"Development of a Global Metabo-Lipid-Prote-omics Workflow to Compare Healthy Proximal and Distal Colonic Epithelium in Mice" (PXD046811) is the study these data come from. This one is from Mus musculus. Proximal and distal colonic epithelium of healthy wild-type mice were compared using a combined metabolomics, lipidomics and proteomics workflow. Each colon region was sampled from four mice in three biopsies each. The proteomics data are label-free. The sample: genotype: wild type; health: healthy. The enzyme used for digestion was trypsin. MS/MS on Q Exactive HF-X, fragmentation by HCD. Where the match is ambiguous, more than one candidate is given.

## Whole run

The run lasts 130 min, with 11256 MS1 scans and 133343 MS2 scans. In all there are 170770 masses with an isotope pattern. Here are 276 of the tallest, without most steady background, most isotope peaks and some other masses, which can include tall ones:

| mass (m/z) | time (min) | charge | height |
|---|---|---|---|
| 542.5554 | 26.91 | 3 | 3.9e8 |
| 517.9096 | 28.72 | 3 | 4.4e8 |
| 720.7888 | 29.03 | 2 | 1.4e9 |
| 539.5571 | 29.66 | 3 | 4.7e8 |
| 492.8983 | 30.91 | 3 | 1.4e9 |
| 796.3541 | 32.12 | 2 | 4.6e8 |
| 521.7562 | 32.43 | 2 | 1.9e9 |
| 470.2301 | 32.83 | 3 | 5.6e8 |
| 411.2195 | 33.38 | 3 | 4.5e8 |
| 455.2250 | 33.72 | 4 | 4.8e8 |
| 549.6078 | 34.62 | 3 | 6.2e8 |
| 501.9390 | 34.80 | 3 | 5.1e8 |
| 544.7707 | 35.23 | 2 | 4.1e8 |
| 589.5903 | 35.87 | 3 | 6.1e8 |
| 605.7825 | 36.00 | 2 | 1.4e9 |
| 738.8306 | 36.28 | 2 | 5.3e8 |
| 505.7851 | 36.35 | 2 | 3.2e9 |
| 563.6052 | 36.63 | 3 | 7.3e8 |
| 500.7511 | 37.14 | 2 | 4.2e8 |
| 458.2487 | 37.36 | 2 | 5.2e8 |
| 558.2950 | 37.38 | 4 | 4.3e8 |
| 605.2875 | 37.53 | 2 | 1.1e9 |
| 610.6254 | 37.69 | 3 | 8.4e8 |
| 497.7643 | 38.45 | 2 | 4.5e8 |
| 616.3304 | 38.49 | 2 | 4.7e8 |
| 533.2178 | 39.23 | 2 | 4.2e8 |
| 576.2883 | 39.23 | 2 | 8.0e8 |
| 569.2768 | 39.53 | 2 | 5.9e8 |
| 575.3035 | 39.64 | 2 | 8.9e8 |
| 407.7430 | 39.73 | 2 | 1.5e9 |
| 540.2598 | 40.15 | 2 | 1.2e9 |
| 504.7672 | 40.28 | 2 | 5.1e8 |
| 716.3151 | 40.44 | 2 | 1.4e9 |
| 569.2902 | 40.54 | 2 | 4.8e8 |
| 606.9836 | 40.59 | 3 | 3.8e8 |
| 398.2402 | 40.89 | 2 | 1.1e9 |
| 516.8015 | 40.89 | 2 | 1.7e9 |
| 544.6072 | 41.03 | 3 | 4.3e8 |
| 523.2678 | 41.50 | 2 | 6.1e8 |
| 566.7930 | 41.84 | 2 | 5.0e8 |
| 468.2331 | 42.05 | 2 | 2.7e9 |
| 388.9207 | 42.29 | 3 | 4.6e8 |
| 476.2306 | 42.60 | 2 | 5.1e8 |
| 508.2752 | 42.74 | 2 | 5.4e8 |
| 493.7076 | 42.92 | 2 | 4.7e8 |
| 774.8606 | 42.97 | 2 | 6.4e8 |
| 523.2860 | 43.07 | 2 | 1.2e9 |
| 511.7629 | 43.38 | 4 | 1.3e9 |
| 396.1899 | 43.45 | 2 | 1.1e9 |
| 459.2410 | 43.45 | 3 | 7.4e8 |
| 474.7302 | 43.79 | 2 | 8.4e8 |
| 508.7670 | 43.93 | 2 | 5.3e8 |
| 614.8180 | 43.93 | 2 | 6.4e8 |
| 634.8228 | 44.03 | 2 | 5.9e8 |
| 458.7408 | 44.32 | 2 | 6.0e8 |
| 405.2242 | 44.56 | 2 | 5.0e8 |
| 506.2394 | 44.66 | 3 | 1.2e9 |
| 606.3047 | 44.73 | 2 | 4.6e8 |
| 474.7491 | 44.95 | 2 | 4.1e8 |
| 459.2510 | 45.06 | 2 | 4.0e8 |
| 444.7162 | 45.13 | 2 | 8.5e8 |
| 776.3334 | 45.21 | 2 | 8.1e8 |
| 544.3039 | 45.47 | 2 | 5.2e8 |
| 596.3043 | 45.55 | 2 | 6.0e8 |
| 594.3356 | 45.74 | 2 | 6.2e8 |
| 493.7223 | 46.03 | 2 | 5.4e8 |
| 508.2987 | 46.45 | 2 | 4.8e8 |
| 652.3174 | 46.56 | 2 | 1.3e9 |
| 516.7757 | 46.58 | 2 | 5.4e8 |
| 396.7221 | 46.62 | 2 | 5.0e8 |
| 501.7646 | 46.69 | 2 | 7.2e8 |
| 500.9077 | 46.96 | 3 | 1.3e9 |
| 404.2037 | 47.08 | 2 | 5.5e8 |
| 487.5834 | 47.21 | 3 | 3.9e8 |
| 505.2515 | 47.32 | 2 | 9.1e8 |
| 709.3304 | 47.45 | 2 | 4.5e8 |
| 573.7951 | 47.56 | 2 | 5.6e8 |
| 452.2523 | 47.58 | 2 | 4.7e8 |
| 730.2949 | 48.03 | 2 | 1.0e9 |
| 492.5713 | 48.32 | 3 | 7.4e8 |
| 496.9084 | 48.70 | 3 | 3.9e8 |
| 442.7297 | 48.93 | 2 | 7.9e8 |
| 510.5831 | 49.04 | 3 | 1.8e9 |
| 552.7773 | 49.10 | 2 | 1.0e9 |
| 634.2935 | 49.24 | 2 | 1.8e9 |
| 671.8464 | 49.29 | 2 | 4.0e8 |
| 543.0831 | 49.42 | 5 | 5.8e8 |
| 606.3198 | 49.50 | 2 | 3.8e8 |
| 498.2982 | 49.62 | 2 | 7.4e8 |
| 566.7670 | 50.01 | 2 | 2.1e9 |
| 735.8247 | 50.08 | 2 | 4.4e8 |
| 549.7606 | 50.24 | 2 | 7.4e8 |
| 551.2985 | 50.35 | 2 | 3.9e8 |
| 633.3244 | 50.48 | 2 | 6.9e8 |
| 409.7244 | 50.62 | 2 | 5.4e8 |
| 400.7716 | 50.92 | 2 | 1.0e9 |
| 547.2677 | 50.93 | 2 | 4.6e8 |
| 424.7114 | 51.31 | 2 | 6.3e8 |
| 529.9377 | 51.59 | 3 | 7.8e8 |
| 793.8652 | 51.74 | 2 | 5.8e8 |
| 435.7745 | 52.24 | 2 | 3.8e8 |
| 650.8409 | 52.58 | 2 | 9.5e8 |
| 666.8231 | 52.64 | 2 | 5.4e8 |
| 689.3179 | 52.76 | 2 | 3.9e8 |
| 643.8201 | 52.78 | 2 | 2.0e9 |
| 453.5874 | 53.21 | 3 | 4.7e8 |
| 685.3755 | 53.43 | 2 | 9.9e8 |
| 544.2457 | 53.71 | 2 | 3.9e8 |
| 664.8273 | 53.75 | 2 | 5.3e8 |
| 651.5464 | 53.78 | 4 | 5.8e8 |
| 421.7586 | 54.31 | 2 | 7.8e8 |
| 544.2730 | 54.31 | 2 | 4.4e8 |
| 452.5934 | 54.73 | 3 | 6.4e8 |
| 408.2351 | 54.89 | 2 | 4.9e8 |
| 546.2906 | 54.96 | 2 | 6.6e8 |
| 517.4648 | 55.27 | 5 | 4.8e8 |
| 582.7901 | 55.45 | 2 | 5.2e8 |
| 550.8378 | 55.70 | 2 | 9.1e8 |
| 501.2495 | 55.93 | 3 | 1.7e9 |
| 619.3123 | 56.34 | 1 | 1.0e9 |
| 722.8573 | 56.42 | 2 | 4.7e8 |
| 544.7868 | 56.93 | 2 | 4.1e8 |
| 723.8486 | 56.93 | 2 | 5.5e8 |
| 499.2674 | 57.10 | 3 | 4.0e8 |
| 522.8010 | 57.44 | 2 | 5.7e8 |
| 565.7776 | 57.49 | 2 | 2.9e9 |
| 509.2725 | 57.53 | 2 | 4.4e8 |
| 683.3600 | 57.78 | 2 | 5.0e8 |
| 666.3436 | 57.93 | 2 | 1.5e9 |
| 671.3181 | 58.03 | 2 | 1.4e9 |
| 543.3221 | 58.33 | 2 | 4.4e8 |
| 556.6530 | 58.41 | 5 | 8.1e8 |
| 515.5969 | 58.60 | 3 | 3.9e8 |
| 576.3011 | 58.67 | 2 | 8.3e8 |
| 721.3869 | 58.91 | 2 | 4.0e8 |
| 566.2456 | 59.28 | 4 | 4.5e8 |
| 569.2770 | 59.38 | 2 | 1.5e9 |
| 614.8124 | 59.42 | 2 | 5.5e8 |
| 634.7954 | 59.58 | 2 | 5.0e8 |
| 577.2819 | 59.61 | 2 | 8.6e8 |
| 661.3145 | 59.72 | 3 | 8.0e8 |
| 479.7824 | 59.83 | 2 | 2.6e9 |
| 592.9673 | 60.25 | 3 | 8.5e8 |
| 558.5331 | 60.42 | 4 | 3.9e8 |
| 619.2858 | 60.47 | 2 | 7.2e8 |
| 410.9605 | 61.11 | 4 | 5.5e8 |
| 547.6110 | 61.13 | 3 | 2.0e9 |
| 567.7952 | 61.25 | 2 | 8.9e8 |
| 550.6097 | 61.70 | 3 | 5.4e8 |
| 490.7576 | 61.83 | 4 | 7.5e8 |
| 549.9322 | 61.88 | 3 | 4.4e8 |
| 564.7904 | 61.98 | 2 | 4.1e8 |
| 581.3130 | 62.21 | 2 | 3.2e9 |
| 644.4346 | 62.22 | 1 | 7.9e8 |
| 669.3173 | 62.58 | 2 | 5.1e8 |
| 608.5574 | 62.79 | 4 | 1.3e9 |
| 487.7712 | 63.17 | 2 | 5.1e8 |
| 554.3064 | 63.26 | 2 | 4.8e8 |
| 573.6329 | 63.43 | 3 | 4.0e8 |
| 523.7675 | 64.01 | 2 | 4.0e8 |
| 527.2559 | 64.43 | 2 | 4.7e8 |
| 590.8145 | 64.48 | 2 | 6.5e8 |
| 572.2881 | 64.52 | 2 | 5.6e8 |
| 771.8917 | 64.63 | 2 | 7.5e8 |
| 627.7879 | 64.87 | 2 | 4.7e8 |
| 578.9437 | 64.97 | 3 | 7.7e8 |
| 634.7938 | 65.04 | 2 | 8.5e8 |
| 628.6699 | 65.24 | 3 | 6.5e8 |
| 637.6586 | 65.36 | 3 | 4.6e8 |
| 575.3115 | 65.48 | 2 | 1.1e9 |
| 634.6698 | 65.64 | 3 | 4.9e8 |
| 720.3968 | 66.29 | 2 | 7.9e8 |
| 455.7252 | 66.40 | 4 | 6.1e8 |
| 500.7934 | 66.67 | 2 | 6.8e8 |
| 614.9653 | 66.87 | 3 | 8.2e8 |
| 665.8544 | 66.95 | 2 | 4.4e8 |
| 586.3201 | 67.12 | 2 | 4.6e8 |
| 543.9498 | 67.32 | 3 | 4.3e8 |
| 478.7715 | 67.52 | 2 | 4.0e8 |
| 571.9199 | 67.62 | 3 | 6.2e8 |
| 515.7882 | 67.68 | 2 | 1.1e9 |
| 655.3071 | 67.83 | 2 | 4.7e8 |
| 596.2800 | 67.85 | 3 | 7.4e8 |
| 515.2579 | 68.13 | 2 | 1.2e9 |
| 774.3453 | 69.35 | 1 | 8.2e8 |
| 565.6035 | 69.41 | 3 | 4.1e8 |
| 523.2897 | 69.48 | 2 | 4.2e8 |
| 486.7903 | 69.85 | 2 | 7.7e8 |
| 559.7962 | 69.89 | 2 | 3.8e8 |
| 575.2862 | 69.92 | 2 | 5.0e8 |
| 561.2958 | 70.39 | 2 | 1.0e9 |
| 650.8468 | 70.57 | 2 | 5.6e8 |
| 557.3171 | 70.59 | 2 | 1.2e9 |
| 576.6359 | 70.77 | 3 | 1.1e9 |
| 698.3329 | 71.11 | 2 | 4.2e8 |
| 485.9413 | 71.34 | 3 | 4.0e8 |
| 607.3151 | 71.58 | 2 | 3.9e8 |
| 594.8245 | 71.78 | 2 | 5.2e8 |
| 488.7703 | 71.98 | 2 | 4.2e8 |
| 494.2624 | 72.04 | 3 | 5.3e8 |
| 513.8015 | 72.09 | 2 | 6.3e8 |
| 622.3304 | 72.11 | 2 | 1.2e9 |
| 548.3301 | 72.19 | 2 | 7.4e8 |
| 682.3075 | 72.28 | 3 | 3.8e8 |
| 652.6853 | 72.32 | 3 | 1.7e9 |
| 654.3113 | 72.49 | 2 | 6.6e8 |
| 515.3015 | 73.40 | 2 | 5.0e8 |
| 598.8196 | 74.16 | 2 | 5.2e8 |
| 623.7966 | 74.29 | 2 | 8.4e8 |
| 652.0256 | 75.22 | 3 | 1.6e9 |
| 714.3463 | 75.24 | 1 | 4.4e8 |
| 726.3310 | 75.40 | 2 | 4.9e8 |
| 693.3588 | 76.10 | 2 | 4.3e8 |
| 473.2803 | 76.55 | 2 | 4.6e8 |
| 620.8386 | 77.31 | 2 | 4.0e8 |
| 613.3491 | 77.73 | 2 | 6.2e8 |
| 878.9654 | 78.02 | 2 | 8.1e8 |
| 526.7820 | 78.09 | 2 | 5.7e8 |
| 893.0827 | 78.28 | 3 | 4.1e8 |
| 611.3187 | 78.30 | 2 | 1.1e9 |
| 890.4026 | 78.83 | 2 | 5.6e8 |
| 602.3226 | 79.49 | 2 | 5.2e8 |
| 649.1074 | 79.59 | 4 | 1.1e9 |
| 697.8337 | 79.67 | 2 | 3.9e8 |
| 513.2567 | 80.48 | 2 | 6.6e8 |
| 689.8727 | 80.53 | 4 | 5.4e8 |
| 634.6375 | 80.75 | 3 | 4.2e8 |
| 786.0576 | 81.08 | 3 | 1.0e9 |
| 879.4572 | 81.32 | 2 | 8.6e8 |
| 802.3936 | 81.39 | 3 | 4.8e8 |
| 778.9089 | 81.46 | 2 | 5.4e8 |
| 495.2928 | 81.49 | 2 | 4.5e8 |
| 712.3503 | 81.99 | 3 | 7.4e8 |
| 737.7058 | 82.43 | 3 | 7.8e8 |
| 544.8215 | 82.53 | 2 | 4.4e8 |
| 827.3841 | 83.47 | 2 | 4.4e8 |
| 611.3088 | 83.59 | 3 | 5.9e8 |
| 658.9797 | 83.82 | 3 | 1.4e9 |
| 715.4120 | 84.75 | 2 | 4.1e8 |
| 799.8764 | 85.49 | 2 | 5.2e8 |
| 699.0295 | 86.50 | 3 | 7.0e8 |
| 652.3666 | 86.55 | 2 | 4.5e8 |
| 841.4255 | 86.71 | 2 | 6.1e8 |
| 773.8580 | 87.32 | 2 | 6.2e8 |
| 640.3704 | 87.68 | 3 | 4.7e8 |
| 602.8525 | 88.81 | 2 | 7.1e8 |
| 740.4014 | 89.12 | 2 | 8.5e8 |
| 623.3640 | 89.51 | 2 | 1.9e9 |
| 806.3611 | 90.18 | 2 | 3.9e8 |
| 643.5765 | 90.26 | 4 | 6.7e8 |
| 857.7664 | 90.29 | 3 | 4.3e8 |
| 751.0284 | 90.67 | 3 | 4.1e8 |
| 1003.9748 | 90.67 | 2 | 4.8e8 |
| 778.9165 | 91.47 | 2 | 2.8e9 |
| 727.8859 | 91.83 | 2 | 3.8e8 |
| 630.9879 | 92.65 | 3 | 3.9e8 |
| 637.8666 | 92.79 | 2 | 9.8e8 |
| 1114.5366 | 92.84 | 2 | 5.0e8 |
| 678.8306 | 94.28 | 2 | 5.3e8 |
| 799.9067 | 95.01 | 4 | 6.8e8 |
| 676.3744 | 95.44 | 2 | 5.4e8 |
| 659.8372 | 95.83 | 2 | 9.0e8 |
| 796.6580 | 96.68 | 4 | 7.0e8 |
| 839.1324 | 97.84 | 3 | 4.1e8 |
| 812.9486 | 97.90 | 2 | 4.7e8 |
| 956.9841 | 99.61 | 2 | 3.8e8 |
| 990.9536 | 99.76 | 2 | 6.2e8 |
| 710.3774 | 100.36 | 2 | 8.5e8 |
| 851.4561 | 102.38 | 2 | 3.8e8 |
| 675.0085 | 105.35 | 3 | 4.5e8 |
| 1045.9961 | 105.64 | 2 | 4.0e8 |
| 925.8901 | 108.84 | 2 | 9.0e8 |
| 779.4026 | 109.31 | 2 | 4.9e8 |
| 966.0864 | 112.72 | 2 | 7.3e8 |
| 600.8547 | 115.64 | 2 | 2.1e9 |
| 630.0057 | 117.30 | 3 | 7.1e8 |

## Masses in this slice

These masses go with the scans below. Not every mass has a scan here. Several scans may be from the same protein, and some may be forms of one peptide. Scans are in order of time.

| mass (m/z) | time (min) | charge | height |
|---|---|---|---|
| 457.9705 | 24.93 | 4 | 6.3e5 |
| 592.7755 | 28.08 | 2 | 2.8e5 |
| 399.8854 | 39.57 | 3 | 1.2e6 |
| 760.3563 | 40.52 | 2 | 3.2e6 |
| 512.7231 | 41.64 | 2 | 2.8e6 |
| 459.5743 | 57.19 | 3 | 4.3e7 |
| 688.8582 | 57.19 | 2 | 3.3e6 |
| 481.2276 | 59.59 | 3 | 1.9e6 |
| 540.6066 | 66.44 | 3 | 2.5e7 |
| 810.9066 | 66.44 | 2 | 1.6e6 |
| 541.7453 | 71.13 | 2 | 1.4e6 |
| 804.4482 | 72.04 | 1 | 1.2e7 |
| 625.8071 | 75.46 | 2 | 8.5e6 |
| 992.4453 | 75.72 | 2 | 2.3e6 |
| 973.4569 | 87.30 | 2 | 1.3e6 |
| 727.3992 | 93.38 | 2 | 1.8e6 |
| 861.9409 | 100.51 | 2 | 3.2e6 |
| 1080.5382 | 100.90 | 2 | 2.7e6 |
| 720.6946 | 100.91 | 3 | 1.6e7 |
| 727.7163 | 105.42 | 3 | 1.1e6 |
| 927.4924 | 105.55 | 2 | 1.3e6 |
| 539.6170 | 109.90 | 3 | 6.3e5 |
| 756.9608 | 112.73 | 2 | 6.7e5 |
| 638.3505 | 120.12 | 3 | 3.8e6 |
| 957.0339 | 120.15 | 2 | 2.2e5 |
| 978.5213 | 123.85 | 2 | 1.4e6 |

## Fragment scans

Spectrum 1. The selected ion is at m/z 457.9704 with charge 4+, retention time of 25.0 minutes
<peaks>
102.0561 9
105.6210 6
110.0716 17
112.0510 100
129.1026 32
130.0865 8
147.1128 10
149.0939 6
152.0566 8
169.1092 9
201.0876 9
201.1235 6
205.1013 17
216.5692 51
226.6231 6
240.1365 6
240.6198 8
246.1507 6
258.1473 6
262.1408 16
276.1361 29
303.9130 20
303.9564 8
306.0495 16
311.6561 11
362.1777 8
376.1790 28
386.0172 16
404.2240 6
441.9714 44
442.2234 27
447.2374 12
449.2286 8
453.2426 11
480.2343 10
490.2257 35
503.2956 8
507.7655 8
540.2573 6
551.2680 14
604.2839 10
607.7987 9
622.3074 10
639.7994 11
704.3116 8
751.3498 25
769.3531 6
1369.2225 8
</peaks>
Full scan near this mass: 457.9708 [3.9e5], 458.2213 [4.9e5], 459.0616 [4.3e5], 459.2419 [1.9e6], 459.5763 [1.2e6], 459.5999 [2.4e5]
Top hit: HRDAAAEVPSRDTM(+15.99)EK
Posterior probability: 90%
From: Chromogranin-A (Chga, P26339)
Peak labels: 102.0561 E immonium; 110.0716 H immonium; 129.1026 y1-H2O; 130.0865 y1-NH3; 147.1128 y1; 205.1013 b3²⁺; 240.6198 b4²⁺; 258.1473 y2-H2O; 276.1361 b5²⁺; 311.6561 b6²⁺; 376.1790 b7²⁺; 441.9714 p-CH4SO⁴⁺; 442.2234 p-CH4SO⁴⁺ 13C; 480.2343 b4; 490.2257 y8²⁺; 551.2680 b5; 604.2839 y10²⁺; 622.3074 b6; 639.7994 y11²⁺; 751.3498 b7

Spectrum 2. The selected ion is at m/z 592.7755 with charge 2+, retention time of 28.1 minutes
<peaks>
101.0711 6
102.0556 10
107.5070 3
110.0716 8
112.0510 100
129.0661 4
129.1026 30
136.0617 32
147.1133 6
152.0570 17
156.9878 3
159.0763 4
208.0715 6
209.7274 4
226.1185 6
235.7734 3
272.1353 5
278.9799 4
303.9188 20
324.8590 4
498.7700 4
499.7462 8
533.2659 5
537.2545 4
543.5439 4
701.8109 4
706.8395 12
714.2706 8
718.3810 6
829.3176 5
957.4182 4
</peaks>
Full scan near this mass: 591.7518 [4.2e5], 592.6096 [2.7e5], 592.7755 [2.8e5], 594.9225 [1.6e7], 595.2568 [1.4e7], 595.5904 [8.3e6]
Top hit: no confident match

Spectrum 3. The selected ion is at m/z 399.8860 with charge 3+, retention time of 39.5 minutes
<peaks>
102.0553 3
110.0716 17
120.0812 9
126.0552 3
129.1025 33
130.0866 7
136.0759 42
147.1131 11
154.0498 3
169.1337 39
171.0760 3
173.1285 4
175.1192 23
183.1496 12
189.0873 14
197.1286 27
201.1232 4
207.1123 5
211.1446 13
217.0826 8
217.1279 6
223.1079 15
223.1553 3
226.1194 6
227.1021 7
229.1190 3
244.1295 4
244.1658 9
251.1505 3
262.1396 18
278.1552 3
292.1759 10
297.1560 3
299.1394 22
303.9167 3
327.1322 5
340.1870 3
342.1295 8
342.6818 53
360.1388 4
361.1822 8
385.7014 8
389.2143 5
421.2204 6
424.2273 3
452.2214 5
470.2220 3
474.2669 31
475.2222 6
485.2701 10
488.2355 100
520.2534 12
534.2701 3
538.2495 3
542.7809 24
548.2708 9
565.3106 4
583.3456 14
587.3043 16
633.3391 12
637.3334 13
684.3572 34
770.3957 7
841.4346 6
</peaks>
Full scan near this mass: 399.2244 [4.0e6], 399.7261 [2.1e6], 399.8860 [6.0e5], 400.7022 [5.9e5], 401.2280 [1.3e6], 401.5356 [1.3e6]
Top hit: IDKAHLMVDR
Posterior probability: 99%
From: Ectonucleotide pyrophosphatase/phosphodiesterase family member 3 (Enpp3, Q6DYE8)
Peak labels: 110.0716 H immonium; 175.1192 y1; 201.1232 a2; 229.1190 b2; 340.1870 b3-NH3; 385.7014 y6²⁺; 389.2143 y3; 421.2204 y7²⁺; 485.2701 y8²⁺; 520.2534 y4; 534.2701 y9-NH3²⁺; 542.7809 y9²⁺; 565.3106 b5; 633.3391 y5; 770.3957 y6; 841.4346 y7

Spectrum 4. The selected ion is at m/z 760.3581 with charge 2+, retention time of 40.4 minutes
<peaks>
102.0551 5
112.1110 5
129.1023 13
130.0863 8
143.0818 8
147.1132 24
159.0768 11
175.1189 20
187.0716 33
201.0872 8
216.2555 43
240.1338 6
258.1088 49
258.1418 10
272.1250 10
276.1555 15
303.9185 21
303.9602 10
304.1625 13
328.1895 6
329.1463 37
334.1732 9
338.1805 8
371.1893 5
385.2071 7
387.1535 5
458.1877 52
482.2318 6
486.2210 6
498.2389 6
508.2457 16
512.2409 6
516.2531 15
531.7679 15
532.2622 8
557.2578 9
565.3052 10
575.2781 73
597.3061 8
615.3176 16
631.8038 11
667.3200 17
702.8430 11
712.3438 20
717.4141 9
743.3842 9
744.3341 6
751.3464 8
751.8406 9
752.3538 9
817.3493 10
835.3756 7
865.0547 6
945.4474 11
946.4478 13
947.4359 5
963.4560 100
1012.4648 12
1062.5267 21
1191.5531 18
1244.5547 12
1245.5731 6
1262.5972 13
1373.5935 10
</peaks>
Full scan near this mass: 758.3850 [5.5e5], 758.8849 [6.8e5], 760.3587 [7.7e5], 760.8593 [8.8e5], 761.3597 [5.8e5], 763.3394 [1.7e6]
Top hit: DAAAEVPSRDTMEK
Posterior probability: 99%
From: Chromogranin-A (Chga, P26339)
Peak labels: 102.0551 E immonium; 129.1023 y1-H2O; 130.0863 y1-NH3; 143.0818 internal AA; 147.1132 y1; 159.0768 a2; 187.0716 b2; 201.0872 internal AE; 258.1088 b3; 258.1418 y2-H2O; 272.1250 internal AAE; 276.1555 y2; 329.1463 b4; 371.1893 internal AAEV; 458.1877 b5; 482.2318 y8²⁺; 508.2457 y4; 531.7679 y9²⁺; 557.2578 b6; 631.8038 y11²⁺; 667.3200 y12²⁺; 702.8430 y13²⁺; 751.3464 p-H2O²⁺; 751.8406 p-NH3²⁺; 945.4474 y8-H2O; 946.4478 y8-H2O 13C; 963.4560 y8; 1012.4648 b10; 1062.5267 y9; 1191.5531 y10; 1244.5547 b12; 1245.5731 y11-NH3; 1262.5972 y11; 1373.5935 b13

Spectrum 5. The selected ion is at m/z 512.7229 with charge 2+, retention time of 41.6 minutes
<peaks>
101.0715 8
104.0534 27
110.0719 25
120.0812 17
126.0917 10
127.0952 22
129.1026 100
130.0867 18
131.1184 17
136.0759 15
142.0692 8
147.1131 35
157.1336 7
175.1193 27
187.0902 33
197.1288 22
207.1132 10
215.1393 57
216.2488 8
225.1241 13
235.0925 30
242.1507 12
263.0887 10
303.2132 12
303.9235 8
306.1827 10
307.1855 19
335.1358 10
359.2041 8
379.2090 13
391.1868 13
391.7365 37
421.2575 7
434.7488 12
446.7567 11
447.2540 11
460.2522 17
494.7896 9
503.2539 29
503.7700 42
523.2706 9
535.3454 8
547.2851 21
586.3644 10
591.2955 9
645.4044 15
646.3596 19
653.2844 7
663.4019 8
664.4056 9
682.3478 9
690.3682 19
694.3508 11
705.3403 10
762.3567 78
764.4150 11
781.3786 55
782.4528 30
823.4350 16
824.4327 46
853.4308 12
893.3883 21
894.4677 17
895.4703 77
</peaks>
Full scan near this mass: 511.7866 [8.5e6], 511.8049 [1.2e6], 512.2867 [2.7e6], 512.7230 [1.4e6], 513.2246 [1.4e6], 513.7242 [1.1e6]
Top hit: MMGNMTSPR
Posterior probability: 99%
From: Influenza virus NS1A-binding protein homolog (Ivns1abp, Q920Q8)
Peak labels: 104.0534 M immonium; 175.1193 y1; 235.0925 a2; 263.0887 b2; 359.2041 y3; 460.2522 y4; 591.2955 y5; 705.3403 y6; 762.3567 y7

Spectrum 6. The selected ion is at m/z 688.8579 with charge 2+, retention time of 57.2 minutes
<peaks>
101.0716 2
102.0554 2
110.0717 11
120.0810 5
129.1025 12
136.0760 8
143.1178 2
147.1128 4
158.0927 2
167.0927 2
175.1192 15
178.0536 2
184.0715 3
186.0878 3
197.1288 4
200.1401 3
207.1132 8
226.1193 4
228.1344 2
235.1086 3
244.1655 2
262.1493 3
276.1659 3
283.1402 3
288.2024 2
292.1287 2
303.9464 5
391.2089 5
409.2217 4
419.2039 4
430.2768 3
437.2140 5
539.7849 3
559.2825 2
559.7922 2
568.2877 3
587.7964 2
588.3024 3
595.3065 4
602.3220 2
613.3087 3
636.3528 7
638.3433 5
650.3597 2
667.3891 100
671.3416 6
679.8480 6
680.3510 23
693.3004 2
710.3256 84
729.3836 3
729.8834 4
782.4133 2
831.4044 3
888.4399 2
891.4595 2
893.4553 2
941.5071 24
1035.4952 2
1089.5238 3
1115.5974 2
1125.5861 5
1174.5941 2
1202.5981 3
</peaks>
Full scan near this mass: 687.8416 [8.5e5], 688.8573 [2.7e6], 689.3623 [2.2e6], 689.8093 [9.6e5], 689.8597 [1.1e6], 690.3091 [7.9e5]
Top hit: AYGFRDPGPQLR
Posterior probability: 99%
From: Chromogranin-A (Chga, P26339)
Peak labels: 101.0716 Q immonium; 120.0810 F immonium; 136.0760 Y immonium; 158.0927 y1-NH3; 175.1192 y1; 207.1132 a2; 226.1193 internal PQ; 235.1086 b2; 283.1402 internal GPQ; 288.2024 y2; 292.1287 b3; 419.2039 internal FRD; 595.3065 b5; 650.3597 y6-NH3; 667.3891 y6; 679.8480 p-H2O²⁺; 680.3510 p-NH3²⁺; 693.3004 b6-NH3; 710.3256 b6; 782.4133 y7; 1089.5238 b10; 1125.5861 y10-NH3; 1174.5941 a11; 1202.5981 b11

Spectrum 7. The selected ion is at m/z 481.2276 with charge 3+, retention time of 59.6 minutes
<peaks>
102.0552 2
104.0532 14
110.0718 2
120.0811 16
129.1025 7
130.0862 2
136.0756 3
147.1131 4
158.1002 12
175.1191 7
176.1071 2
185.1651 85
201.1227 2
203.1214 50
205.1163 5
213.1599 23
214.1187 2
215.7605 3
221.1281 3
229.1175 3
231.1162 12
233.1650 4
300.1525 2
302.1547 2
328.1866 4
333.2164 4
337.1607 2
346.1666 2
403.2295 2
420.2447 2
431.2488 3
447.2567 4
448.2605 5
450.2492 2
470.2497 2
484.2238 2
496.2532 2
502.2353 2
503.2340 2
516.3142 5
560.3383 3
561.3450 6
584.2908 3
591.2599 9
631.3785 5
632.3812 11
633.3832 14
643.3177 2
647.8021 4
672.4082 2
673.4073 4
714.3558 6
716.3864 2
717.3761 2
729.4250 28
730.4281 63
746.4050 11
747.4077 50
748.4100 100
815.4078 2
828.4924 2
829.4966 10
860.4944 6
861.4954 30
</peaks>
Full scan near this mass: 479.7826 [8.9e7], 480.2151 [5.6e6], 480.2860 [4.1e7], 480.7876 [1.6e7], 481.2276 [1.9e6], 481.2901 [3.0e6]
Top hit: FIQSEM(+15.99)SEAVER
Posterior probability: 65%
Also possible: FLNNFDRDMNR 5%; another sequence or form 30%
From: Protein PRRC2B (Prrc2b, Q7TPM1), if the peptide is right
Peak labels, assuming the first: 102.0552 E immonium; 104.0532 M immonium; 120.0811 F immonium; 175.1191 y1; 233.1650 a2; 337.1607 y6-NH3²⁺; 403.2295 y3; 591.2599 y10²⁺; 647.8021 y11²⁺
Probable second peptide in the scan: VLDALNSVK/2 at m/z 479.78, with 147.1131 y1; 213.1599 b2; 328.1866 b3; 333.2164 y3; 447.2567 y4; 560.3383 y5; 631.3785 y6; 746.4050 y7

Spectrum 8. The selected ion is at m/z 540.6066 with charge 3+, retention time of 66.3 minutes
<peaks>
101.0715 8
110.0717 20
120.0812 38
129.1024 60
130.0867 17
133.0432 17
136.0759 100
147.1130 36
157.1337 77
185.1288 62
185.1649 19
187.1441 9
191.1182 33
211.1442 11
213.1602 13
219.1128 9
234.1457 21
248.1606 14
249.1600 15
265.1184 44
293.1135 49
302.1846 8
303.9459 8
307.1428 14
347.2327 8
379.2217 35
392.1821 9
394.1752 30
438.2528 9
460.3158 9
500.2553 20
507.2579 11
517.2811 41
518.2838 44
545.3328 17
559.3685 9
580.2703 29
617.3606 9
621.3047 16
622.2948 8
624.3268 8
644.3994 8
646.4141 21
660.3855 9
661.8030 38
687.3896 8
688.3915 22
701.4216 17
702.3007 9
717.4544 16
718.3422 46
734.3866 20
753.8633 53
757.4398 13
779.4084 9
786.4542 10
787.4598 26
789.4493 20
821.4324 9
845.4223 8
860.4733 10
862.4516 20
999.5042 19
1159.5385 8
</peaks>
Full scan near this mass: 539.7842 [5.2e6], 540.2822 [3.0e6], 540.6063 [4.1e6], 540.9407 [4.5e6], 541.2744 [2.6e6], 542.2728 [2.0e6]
Top hit: IALYC(+57.02)HQLNIC(+57.02)SK
Posterior probability: 99%
From: Catenin alpha-1 (Ctnna1, P26231) (or a close relative)
Peak labels: 101.0715 Q immonium; 110.0717 H immonium; 129.1024 y1-H2O; 130.0867 y1-NH3; 133.0432 C(cam) immonium; 136.0759 Y immonium; 147.1130 y1; 157.1337 a2; 185.1288 b2; 234.1457 y2; 394.1752 y3; 500.2553 b8²⁺; 507.2579 y4; 580.2703 y9²⁺; 621.3047 b5; 661.8030 y10²⁺; 718.3422 y11²⁺; 734.3866 y6; 753.8633 y12²⁺; 845.4223 y7-NH3; 862.4516 y7; 999.5042 b8; 1159.5385 y9
Probable second peptide in the scan: YEVAVPLC(+57.02)K/2 at m/z 539.78, with 293.1135 b2; 307.1428 y2; 392.1821 b3; 517.2811 y4; 687.3896 y6; 786.4542 y7

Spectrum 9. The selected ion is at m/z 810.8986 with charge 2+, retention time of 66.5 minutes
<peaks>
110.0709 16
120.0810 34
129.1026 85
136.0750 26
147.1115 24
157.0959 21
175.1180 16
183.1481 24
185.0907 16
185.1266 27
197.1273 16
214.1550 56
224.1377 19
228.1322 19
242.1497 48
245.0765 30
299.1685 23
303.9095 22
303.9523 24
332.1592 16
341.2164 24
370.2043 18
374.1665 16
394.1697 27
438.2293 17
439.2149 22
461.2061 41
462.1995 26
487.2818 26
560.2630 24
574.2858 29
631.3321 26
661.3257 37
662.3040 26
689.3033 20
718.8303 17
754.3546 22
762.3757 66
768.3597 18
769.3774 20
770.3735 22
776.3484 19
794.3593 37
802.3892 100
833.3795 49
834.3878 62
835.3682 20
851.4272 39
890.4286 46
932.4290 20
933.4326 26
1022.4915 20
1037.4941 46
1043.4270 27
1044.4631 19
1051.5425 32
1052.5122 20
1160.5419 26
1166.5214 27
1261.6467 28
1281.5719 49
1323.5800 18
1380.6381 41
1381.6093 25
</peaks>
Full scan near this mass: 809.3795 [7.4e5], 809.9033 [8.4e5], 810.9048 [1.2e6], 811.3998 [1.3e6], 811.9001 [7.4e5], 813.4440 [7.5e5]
Top hit: IALYC(+57.02)HQLN(+0.98)IC(+57.02)SK
Posterior probability: 25%
Also possible: SPFEVQVGPEAGM(+15.99)QK as its M+1 isotope 25%; IALYC(+57.02)HQ(+0.98)LNIC(+57.02)SK 15%; another sequence or form 35%
From: Catenin alpha-1 (Ctnna1, P26231) (or a close relative), if the peptide is right
Peak labels, assuming the first: 110.0709 H immonium; 129.1026 y1-H2O; 136.0750 Y immonium; 147.1115 y1; 185.1266 b2; 394.1697 y3; 662.3040 y10²⁺; 718.8303 y11²⁺; 754.3546 y12²⁺; 802.3892 p-NH3²⁺; 1160.5419 y9; 1323.5800 y10

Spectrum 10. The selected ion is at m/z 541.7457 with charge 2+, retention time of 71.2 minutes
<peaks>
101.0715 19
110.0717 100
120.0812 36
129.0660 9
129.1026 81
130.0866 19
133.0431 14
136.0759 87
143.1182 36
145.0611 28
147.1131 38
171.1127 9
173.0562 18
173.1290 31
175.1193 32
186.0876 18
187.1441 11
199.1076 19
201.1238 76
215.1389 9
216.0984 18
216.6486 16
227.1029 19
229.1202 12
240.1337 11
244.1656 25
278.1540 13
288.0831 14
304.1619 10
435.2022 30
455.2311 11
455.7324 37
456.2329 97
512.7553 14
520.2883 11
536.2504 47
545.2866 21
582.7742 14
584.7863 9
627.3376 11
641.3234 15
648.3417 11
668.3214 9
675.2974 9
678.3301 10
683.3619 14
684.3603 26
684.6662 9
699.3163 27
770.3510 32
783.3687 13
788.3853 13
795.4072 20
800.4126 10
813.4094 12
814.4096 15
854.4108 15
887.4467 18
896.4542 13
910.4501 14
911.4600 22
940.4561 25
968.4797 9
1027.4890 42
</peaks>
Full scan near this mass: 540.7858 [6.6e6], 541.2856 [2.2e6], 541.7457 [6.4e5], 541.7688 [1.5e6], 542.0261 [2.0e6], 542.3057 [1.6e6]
Top hit: DGDFQELMK
Posterior probability: 90%
From: Mediator of RNA polymerase II transcription subunit 4 (Med4, Q9CQA5)
Peak labels: 101.0715 Q immonium; 120.0812 F immonium; 129.1026 y1-H2O; 130.0866 y1-NH3; 145.0611 a2; 147.1131 y1; 173.0562 b2; 278.1540 y2; 288.0831 b3; 648.3417 y5; 795.4072 y6
Probable second peptide in the scan: ISGASEKDIVHSGLAYTMER/4 at m/z 541.77, with 175.1193 y1; 201.1238 b2; 304.1619 y2; 435.2022 y3; 536.2504 y4; 699.3163 y5; 770.3510 y6; 788.3853 b8; 940.4561 y8; 1027.4890 y9

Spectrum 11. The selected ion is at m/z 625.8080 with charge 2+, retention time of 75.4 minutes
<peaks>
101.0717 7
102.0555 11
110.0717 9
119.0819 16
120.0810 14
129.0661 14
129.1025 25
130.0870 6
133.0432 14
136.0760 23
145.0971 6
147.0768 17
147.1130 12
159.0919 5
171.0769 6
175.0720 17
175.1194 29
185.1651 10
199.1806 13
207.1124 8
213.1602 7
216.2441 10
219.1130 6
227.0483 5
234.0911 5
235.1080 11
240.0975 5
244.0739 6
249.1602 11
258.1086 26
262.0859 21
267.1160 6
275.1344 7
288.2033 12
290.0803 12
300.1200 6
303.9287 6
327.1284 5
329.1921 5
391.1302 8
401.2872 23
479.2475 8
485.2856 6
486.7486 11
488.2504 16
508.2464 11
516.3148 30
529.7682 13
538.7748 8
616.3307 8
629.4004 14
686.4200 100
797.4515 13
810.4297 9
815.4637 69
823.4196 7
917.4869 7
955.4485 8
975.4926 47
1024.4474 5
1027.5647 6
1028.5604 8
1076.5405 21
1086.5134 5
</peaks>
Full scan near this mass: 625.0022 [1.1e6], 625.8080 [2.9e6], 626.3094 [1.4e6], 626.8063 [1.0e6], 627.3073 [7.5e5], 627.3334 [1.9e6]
Top hit: SSTC(+57.02)EGLDLLR
Posterior probability: 99%
From: Guanylyl cyclase C (Gucy2c, Q3UWA6)
Peak labels: 102.0555 E immonium; 133.0432 C(cam) immonium; 147.0768 a2; 175.0720 b2; 175.1194 y1; 234.0911 internal TC(+57.02)-CO; 244.0739 internal TC(+57.02)-H2O; 258.1086 b3-H2O; 262.0859 internal TC(+57.02); 288.2033 y2; 290.0803 internal C(+57.02)E; 391.1302 internal TC(+57.02)E; 401.2872 y3; 479.2475 y8-H2O²⁺; 488.2504 y8²⁺; 516.3148 y4; 529.7682 y9-H2O²⁺; 538.7748 y9²⁺; 629.4004 y5; 686.4200 y6; 797.4515 y7-H2O; 815.4637 y7; 975.4926 y8; 1076.5405 y9

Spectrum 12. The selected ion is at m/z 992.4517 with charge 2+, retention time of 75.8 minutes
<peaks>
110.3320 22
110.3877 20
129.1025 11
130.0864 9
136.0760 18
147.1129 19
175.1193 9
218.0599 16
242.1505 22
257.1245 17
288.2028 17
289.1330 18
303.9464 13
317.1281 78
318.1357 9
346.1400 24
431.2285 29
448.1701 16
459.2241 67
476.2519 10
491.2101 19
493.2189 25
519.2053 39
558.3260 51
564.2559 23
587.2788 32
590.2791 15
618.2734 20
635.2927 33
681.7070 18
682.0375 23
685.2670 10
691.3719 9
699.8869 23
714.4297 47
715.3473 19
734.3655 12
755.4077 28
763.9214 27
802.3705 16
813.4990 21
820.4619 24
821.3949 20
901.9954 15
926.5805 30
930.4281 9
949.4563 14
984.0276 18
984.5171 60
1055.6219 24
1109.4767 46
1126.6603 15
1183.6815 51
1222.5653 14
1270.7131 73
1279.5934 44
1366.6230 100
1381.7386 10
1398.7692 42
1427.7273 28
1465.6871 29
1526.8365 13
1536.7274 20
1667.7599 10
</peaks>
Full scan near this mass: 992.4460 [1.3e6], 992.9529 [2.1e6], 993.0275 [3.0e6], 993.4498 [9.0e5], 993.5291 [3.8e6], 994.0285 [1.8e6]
Top hit: C(+57.02)GVMAVSGLC(+57.02)QSVAASC(+57.02)AR
Posterior probability: 99%
From: Microfibrillar-associated protein 2 (Mfap2, P55002)
Peak labels: 175.1193 y1; 218.0599 b2; 242.1505 internal VAA; 289.1330 a3; 317.1281 b3; 448.1701 b4; 491.2101 a5; 493.2189 y4; 519.2053 b5; 564.2559 y5; 590.2791 a6; 618.2734 b6; 635.2927 y6; 734.3655 y7; 821.3949 y8; 949.4563 y9; 1109.4767 y10; 1222.5653 y11; 1279.5934 y12; 1366.6230 y13; 1465.6871 y14; 1536.7274 y15; 1667.7599 y16

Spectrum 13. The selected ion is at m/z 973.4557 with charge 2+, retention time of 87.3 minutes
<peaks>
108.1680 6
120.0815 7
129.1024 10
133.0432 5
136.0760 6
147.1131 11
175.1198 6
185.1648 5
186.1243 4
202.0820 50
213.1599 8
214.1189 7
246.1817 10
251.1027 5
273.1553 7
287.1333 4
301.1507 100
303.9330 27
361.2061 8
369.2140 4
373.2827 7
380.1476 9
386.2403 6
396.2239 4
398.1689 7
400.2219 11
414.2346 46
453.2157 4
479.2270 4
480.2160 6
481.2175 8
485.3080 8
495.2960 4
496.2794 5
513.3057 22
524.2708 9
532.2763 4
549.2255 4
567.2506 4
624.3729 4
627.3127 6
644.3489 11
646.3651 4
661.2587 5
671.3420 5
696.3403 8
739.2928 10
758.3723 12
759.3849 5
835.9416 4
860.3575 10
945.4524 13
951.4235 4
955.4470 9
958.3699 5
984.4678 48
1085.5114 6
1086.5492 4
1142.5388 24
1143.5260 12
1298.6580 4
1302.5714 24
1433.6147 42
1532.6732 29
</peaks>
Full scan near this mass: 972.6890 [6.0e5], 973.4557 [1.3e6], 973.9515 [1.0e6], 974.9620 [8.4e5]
Top hit: SNVIVMC(+57.02)GTPESFYDVK
Posterior probability: 99%
From: Guanylyl cyclase C (Gucy2c, Q3UWA6)
Peak labels: 120.0815 F immonium; 129.1024 y1-H2O; 133.0432 C(cam) immonium; 136.0760 Y immonium; 147.1131 y1; 185.1648 internal VI-CO; 186.1243 internal NV-CO; 202.0820 b2; 213.1599 internal VI; 214.1189 internal NV; 246.1817 y2; 273.1553 a3; 301.1507 b3; 361.2061 y3; 386.2403 a4; 396.2239 b4-H2O; 398.1689 internal SFY; 414.2346 b4; 485.3080 a5; 495.2960 b5-H2O; 496.2794 b5-NH3; 513.3057 b5; 524.2708 y4; 627.3127 b6-NH3; 644.3489 b6; 671.3420 y5; 739.2928 internal PESFYD; 758.3723 y6; 984.4678 y8; 1085.5114 y9; 1142.5388 y10; 1302.5714 y11; 1433.6147 y12; 1532.6732 y13

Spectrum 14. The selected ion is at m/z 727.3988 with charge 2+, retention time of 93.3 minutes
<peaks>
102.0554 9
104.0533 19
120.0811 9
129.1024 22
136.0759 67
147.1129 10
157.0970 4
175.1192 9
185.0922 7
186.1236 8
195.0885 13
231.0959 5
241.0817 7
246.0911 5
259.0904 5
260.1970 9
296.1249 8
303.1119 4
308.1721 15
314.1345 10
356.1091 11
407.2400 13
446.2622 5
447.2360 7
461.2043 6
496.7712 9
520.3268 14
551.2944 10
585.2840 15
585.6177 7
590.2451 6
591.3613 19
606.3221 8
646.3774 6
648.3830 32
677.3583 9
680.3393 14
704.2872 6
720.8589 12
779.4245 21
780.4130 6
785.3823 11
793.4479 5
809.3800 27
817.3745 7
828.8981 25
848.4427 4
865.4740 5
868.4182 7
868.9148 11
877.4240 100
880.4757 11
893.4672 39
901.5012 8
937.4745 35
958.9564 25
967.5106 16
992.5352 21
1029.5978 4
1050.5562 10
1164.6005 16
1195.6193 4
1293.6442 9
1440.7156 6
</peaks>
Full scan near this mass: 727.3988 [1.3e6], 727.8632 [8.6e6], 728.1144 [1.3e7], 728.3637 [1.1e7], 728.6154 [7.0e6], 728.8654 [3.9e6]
Top hit: (-17.03)-QEALKNDLVEALK
Posterior probability: 90%
From: Isoform 2 of F-actin-capping protein subunit beta (Capzb, P47757-2) (or a close relative)
Peak labels: 102.0554 E immonium; 129.1024 y1-H2O; 147.1129 y1; 241.0817 b2; 260.1970 y2; 901.5012 y8; 1029.5978 y9
Probable second peptide in the scan: EEDLSSFSIADLK/2 at m/z 727.36, with 259.0904 b2; 446.2622 y4; 646.3774 y6; 793.4479 y7; 880.4757 y8; 967.5106 y9; 1195.6193 y11

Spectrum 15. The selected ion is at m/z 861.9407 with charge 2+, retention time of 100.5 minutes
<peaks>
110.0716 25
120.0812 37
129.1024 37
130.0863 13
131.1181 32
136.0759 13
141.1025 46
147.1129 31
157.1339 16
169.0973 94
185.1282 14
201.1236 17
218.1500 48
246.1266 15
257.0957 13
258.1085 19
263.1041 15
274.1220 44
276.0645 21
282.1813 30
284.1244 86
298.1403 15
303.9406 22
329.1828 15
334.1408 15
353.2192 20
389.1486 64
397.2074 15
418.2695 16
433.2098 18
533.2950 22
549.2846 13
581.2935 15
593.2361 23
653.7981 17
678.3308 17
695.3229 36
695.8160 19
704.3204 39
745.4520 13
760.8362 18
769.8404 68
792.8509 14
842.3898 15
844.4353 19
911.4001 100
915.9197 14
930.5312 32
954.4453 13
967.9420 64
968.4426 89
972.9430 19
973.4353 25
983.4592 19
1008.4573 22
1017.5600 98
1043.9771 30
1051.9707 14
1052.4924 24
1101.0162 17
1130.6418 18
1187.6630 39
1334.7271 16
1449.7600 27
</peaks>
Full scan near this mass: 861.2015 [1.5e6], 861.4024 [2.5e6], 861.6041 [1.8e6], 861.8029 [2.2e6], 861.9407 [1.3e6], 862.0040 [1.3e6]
Top hit: LC(+57.02)DFGISGQLVDSIAK
Posterior probability: 99%
From: Dual specificity mitogen-activated protein kinase kinase 4 (Map2k4, P47809)
Peak labels: 120.0812 F immonium; 129.1024 y1-H2O; 130.0863 y1-NH3; 147.1129 y1; 201.1236 y2-NH3; 218.1500 y2; 246.1266 a2; 274.1220 b2; 389.1486 b3; 418.2695 y4; 433.2098 internal DFGI; 533.2950 y5; 593.2361 b5; 745.4520 y7; 930.5312 y9; 1017.5600 y10; 1130.6418 y11; 1187.6630 y12; 1334.7271 y13; 1449.7600 y14

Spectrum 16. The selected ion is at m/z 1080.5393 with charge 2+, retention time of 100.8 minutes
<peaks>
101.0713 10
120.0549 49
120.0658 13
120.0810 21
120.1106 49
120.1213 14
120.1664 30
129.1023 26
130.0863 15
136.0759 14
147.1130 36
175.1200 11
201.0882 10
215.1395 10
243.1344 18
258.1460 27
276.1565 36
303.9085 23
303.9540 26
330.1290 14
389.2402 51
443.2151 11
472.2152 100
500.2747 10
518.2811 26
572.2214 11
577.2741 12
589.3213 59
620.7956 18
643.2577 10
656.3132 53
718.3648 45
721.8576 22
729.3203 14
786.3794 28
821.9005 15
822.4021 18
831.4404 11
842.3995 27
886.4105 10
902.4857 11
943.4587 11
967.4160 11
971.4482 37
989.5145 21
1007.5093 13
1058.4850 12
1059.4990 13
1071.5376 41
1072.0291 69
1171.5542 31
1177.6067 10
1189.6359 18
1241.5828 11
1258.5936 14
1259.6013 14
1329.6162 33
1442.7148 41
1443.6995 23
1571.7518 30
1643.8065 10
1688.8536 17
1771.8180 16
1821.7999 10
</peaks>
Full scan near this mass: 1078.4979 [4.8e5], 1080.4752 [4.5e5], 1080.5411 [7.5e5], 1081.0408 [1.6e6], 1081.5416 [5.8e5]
Top hit: RAEDQELESLSAIEAELEK
Posterior probability: 99%
From: Chromogranin-A (Chga, P26339)
Peak labels: 101.0713 Q immonium; 129.1023 y1-H2O; 130.0863 y1-NH3; 147.1130 y1; 201.0882 internal AE; 215.1395 internal EL-CO; 243.1344 internal EL; 258.1460 y2-H2O; 276.1565 y2; 330.1290 internal EAE; 389.2402 y3; 443.2151 internal IEAE; 472.2152 b4; 500.2747 y4-H2O; 518.2811 y4; 577.2741 b10-H2O²⁺; 589.3213 y5; 620.7956 b11-H2O²⁺; 656.3132 b12-H2O²⁺; 718.3648 y6; 721.8576 b13²⁺; 729.3203 b6; 786.3794 b14²⁺; 821.9005 b15²⁺; 822.4021 b15²⁺ 13C; 831.4404 y7; 842.3995 b7; 886.4105 b16²⁺; 902.4857 y8; 971.4482 b8; 989.5145 y9; 1058.4850 b9; 1071.5376 p-H2O²⁺; 1072.0291 p-NH3²⁺; 1171.5542 b10; 1189.6359 y11; 1241.5828 b11-NH3; 1258.5936 b11; 1259.6013 b11 13C; 1329.6162 b12; 1442.7148 b13; 1571.7518 b14; 1688.8536 y15; 1771.8180 b16

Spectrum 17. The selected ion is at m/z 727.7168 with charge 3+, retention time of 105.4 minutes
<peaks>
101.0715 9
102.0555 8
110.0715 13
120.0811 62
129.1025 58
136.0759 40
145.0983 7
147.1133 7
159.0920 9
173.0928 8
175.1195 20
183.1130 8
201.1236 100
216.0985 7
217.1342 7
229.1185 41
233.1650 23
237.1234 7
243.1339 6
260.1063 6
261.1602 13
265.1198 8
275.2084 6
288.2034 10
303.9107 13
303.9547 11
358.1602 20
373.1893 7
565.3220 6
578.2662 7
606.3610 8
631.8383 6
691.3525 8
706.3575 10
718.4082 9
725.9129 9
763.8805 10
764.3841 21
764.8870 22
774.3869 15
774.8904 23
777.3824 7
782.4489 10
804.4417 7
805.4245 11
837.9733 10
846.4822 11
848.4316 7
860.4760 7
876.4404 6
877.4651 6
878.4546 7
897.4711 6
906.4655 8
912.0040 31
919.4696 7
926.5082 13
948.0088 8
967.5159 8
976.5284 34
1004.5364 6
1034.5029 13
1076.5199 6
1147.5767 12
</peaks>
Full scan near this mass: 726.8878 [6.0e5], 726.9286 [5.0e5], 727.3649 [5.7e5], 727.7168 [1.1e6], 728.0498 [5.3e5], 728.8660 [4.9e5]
Top hit: SRAEYVVTKLDDLINW(+31.99)AR
Posterior probability: 85%
Also possible: another sequence or form 15%
From: NADH dehydrogenase [ubiquinone] iron-sulfur protein 7, mitochondrial (Ndufs7, Q9DC70)
Peak labels: 102.0555 E immonium; 136.0759 Y immonium; 159.0920 W immonium; 175.1195 y1; 565.3220 b10-H2O²⁺; 578.2662 y4; 631.8383 b11²⁺; 691.3525 y5; 706.3575 b6; 804.4417 y6; 805.4245 b7; 906.4655 b8; 919.4696 y7; 1034.5029 y8; 1147.5767 y9

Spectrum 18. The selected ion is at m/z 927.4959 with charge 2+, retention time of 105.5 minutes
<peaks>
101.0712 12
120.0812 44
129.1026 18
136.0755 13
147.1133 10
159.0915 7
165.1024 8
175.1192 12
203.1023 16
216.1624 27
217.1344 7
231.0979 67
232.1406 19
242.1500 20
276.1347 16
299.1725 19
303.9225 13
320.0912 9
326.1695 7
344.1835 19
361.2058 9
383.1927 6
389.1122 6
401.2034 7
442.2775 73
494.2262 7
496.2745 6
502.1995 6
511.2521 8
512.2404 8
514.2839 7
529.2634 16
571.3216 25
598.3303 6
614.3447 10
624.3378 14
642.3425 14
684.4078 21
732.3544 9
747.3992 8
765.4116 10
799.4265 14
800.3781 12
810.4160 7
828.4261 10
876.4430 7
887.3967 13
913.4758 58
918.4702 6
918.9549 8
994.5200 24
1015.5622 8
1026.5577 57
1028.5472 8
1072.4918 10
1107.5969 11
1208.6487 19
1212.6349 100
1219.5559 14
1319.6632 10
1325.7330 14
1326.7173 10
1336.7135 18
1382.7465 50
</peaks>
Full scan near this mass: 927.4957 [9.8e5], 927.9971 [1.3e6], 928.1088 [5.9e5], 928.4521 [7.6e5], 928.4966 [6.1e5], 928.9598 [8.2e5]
Top hit: TELQGLWINDIEPIGR
Posterior probability: 99%
From: Gasdermin-C3 (Gsdmc3, Q8CB12)
Peak labels: 101.0712 Q immonium; 159.0915 W immonium; 175.1192 y1; 203.1023 a2; 231.0979 b2; 232.1406 y2; 242.1500 internal LQ; 299.1725 internal LQG; 326.1695 b3-H2O; 344.1835 b3; 442.2775 y4; 511.2521 b5-H2O; 512.2404 b5-NH3; 529.2634 b5; 571.3216 y5; 624.3378 b6-H2O; 642.3425 b6; 684.4078 y6; 747.3992 y13-NH3²⁺; 799.4265 y7; 810.4160 b7-H2O; 828.4261 b7; 913.4758 y8; 1026.5577 y9; 1212.6349 y10; 1325.7330 y11; 1382.7465 y12
Probable second peptide in the scan: DGM(+15.99)SLQTLTQGLETFAK/2 at m/z 928.46, with 147.1133 y1; 320.0912 b3; 765.4116 y7; 994.5200 y9; 1208.6487 y11; 1336.7135 y12

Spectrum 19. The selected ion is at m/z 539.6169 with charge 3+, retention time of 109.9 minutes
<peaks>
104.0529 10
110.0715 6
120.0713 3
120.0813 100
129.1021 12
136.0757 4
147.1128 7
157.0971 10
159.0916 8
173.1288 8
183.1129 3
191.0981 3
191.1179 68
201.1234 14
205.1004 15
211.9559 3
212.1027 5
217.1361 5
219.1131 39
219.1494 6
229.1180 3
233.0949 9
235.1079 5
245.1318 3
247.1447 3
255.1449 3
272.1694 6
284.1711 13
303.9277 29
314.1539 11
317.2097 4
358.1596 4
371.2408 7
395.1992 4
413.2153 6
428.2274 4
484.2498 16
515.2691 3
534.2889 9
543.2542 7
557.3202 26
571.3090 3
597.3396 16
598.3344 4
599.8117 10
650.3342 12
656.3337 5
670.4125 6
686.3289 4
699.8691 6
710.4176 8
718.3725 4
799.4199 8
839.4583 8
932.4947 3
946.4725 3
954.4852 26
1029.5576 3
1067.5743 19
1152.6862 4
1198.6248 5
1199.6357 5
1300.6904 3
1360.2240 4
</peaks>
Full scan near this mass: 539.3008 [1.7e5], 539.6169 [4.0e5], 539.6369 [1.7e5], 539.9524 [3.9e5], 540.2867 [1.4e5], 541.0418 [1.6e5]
Top hit: AFVTMLDELLAEHK
Posterior probability: 99%
From: Cytochrome P450 (Cyp2d22, Q9JKY7)
Peak labels: 104.0529 M immonium; 110.0715 H immonium; 120.0813 F immonium; 129.1021 y1-H2O; 147.1128 y1; 173.1288 internal VT-CO; 183.1129 internal VT-H2O; 191.1179 a2; 201.1234 internal VT; 205.1004 internal TM-CO; 217.1361 internal ML-CO; 219.1131 b2; 219.1494 internal FV-CO; 229.1180 internal LD; 233.0949 internal TM; 245.1318 internal ML; 247.1447 internal FV; 284.1711 y2; 358.1596 internal LDE; 395.1992 y3-H2O; 413.2153 y3; 484.2498 y4; 534.2889 y9²⁺; 597.3396 y5; 599.8117 y10²⁺; 650.3342 y11²⁺; 699.8691 y12²⁺; 710.4176 y6; 839.4583 y7; 954.4852 y8; 1067.5743 y9; 1198.6248 y10; 1199.6357 y10 13C

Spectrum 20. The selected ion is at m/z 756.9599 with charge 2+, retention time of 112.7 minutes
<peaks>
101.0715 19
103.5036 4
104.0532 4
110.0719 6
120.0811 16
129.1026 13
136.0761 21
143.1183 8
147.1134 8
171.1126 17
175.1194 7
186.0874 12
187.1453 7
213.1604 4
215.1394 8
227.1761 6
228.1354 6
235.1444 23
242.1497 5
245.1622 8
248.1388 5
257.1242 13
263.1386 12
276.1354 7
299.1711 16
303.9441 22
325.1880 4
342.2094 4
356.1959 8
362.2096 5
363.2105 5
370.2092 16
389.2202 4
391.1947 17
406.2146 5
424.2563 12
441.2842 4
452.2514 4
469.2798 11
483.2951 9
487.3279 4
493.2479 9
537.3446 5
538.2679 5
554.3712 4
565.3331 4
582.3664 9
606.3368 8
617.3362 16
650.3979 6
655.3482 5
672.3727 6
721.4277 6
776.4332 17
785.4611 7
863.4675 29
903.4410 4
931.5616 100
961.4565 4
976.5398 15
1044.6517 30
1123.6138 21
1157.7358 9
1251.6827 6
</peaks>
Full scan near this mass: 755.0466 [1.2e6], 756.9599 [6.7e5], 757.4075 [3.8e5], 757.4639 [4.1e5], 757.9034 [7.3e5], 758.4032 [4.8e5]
Top hit: VAGQLLPLAYNLLK
Posterior probability: 99%
From: Histone PARylation factor 1 (Hpf1, Q8CFE2)
Peak labels: 101.0715 Q immonium; 129.1026 y1-H2O; 136.0761 Y immonium; 143.1183 a2; 147.1134 y1; 171.1126 b2; 228.1354 b3; 257.1242 internal AGQ; 299.1711 internal GQL; 356.1959 b4; 370.2092 internal AGQL; 441.2842 a5; 452.2514 b5-NH3; 469.2798 b5; 487.3279 y4; 554.3712 a6; 565.3331 b6-NH3; 582.3664 b6; 650.3979 y5; 672.3727 internal PLAYNL; 721.4277 y6; 931.5616 y8; 1044.6517 y9; 1123.6138 b11-NH3; 1157.7358 y10

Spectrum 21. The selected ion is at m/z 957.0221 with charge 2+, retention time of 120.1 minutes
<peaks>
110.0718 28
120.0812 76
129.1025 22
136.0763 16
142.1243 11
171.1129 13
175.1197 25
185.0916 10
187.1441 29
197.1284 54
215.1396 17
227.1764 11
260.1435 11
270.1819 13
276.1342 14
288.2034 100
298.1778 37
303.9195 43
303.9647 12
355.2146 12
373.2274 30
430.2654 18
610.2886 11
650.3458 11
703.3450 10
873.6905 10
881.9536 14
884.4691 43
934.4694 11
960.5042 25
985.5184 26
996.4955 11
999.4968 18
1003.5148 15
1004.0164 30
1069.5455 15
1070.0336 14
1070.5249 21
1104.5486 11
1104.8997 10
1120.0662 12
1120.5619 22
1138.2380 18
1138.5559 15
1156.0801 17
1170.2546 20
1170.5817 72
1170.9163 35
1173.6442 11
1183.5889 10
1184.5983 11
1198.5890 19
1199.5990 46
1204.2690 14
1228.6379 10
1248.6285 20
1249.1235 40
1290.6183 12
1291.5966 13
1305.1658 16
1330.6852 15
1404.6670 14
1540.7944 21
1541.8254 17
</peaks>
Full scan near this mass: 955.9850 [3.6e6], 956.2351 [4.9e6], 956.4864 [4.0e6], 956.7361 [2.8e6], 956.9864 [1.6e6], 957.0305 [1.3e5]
Top hit: MKLPIFIADAFTATAFR
Posterior probability: 99%
From: Phenazine biosynthesis-like domain-containing protein 2 (Pbld2, Q9CXN7) (or a close relative)
Peak labels: 120.0812 F immonium; 175.1197 y1; 260.1435 b2; 355.2146 b3-H2O; 373.2274 b3; 884.4691 y8; 999.4968 y9; 1070.5249 y10; 1183.5889 y11; 1184.5983 y11 13C; 1330.6852 y12; 1540.7944 y14

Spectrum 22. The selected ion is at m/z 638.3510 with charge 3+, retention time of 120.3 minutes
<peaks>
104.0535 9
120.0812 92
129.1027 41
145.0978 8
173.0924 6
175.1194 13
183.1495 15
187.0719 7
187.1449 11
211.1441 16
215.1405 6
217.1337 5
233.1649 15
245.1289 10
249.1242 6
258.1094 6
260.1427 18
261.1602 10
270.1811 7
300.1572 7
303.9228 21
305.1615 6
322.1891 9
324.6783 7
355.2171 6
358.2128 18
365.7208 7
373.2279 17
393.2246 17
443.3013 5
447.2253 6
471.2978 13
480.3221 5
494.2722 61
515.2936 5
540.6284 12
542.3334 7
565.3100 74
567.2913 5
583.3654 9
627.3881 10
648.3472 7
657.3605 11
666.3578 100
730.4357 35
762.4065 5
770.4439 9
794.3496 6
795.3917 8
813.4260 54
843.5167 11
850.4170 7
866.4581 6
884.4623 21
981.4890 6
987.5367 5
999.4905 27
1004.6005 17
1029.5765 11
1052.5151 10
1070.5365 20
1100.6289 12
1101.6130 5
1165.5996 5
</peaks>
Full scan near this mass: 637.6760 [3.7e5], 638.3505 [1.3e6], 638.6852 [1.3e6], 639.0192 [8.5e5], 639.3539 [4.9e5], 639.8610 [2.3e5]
The same neutral mass as scan 21, at another charge and at about the same time. Recurring here: that scan's b2, b3, y1, y8, y9 and y10.
Top hit: MKLPIFIADAFTATAFR
Posterior probability: 99%
From: Phenazine biosynthesis-like domain-containing protein 2 (Pbld2, Q9CXN7) (or a close relative)
Peak labels: 104.0535 M immonium; 120.0812 F immonium; 145.0978 internal TA-CO; 173.0924 internal TA; 175.1194 y1; 183.1495 internal LP-CO; 187.0719 internal AD; 211.1441 internal LP; 233.1649 internal IF-CO; 249.1242 internal FT; 258.1094 internal ADA; 260.1427 b2; 261.1602 internal IF; 300.1572 internal IAD; 305.1615 y2-NH3; 322.1891 y2; 324.6783 y6-H2O²⁺; 355.2171 b3-H2O; 358.2128 internal PIF; 365.7208 b6²⁺; 373.2279 b3; 393.2246 y3; 447.2253 internal FIAD; 471.2978 internal LPIF; 494.2722 y4; 515.2936 b9²⁺; 542.3334 internal PIFIA; 565.3100 y5; 583.3654 b5; 648.3472 y6-H2O; 657.3605 internal PIFIAD; 666.3578 y6; 730.4357 b6; 762.4065 y14-NH3²⁺; 813.4260 y7; 843.5167 b7; 866.4581 y8-H2O; 884.4623 y8; 981.4890 y9-H2O; 999.4905 y9; 1029.5765 b9; 1052.5151 y10-H2O; 1070.5365 y10; 1100.6289 b10; 1165.5996 y11-H2O

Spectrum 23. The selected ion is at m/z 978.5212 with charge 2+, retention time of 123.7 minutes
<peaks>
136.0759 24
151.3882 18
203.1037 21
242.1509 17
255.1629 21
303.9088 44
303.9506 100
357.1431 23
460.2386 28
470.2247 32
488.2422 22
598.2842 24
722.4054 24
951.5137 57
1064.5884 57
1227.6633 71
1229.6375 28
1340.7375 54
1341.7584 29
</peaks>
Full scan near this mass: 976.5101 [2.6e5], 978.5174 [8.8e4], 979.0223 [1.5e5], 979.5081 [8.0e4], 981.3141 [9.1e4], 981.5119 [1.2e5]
Top hit: TESGLQIYLTQFESLVK
Posterior probability: 90%
From: Endothelial protein C receptor (Procr, Q64695)
Peak labels: 136.0759 Y immonium; 203.1037 a2; 242.1509 internal LQ; 357.1431 b4-H2O; 460.2386 a5; 470.2247 b5-H2O; 488.2422 b5; 598.2842 b6-H2O; 722.4054 y6; 951.5137 y8; 1064.5884 y9; 1227.6633 y10; 1340.7375 y11

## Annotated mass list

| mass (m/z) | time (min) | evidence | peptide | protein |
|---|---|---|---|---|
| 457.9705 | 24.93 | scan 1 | HRDAAAEVPSRDTM(+15.99)EK | Chga |
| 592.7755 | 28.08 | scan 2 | unknown | - |
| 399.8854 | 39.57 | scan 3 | IDKAHLMVDR | Enpp3 |
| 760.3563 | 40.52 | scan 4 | DAAAEVPSRDTMEK | Chga |
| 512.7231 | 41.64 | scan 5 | MMGNMTSPR | Ivns1abp |
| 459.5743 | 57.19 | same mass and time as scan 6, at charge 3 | AYGFRDPGPQLR | Chga |
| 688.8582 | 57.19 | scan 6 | AYGFRDPGPQLR | Chga |
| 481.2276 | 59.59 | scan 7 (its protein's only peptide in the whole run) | FIQSEM(+15.99)SEAVER (uncertain) | Prrc2b, if the peptide is right (rests on one peptide) |
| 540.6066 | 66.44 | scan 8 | IALYC(+57.02)HQLNIC(+57.02)SK | Ctnna1 (or a close relative) |
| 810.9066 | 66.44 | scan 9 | IALYC(+57.02)HQLN(+0.98)IC(+57.02)SK (only a guess) | Ctnna1 (or a close relative), if the peptide is right |
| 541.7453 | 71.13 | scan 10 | DGDFQELMK | Med4 |
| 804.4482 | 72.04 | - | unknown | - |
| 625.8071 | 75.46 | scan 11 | SSTC(+57.02)EGLDLLR | Gucy2c |
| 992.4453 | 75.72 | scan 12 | C(+57.02)GVMAVSGLC(+57.02)QSVAASC(+57.02)AR | Mfap2 |
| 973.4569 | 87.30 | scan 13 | SNVIVMC(+57.02)GTPESFYDVK | Gucy2c |
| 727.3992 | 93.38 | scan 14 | (-17.03)-QEALKNDLVEALK | Capzb (or a close relative) |
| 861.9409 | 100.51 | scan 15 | LC(+57.02)DFGISGQLVDSIAK | Map2k4 |
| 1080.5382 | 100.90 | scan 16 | RAEDQELESLSAIEAELEK | Chga |
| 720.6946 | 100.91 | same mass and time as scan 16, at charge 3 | RAEDQELESLSAIEAELEK | Chga |
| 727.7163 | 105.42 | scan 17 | SRAEYVVTKLDDLINW(+31.99)AR | Ndufs7 |
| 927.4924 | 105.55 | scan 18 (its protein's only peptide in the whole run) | TELQGLWINDIEPIGR | Gsdmc3 (rests on one peptide) |
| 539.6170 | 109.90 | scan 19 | AFVTMLDELLAEHK | Cyp2d22 |
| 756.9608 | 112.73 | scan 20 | VAGQLLPLAYNLLK | Hpf1 |
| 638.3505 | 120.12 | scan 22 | MKLPIFIADAFTATAFR | Pbld2 (or a close relative) |
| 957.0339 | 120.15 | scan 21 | MKLPIFIADAFTATAFR | Pbld2 (or a close relative) |
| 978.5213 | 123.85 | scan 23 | TESGLQIYLTQFESLVK | Procr |

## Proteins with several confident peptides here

- Scans 1, 4, 6 and 16: 4 peptides of Chromogranin-A (Chga, P26339). These scans cover residues 137-152, 392-403 and 434-452 of its 463 residues.
- Scans 11 and 13: 2 peptides of Guanylyl cyclase C (Gucy2c, Q3UWA6). These scans cover residues 97-107 and 243-259 of its 1072 residues.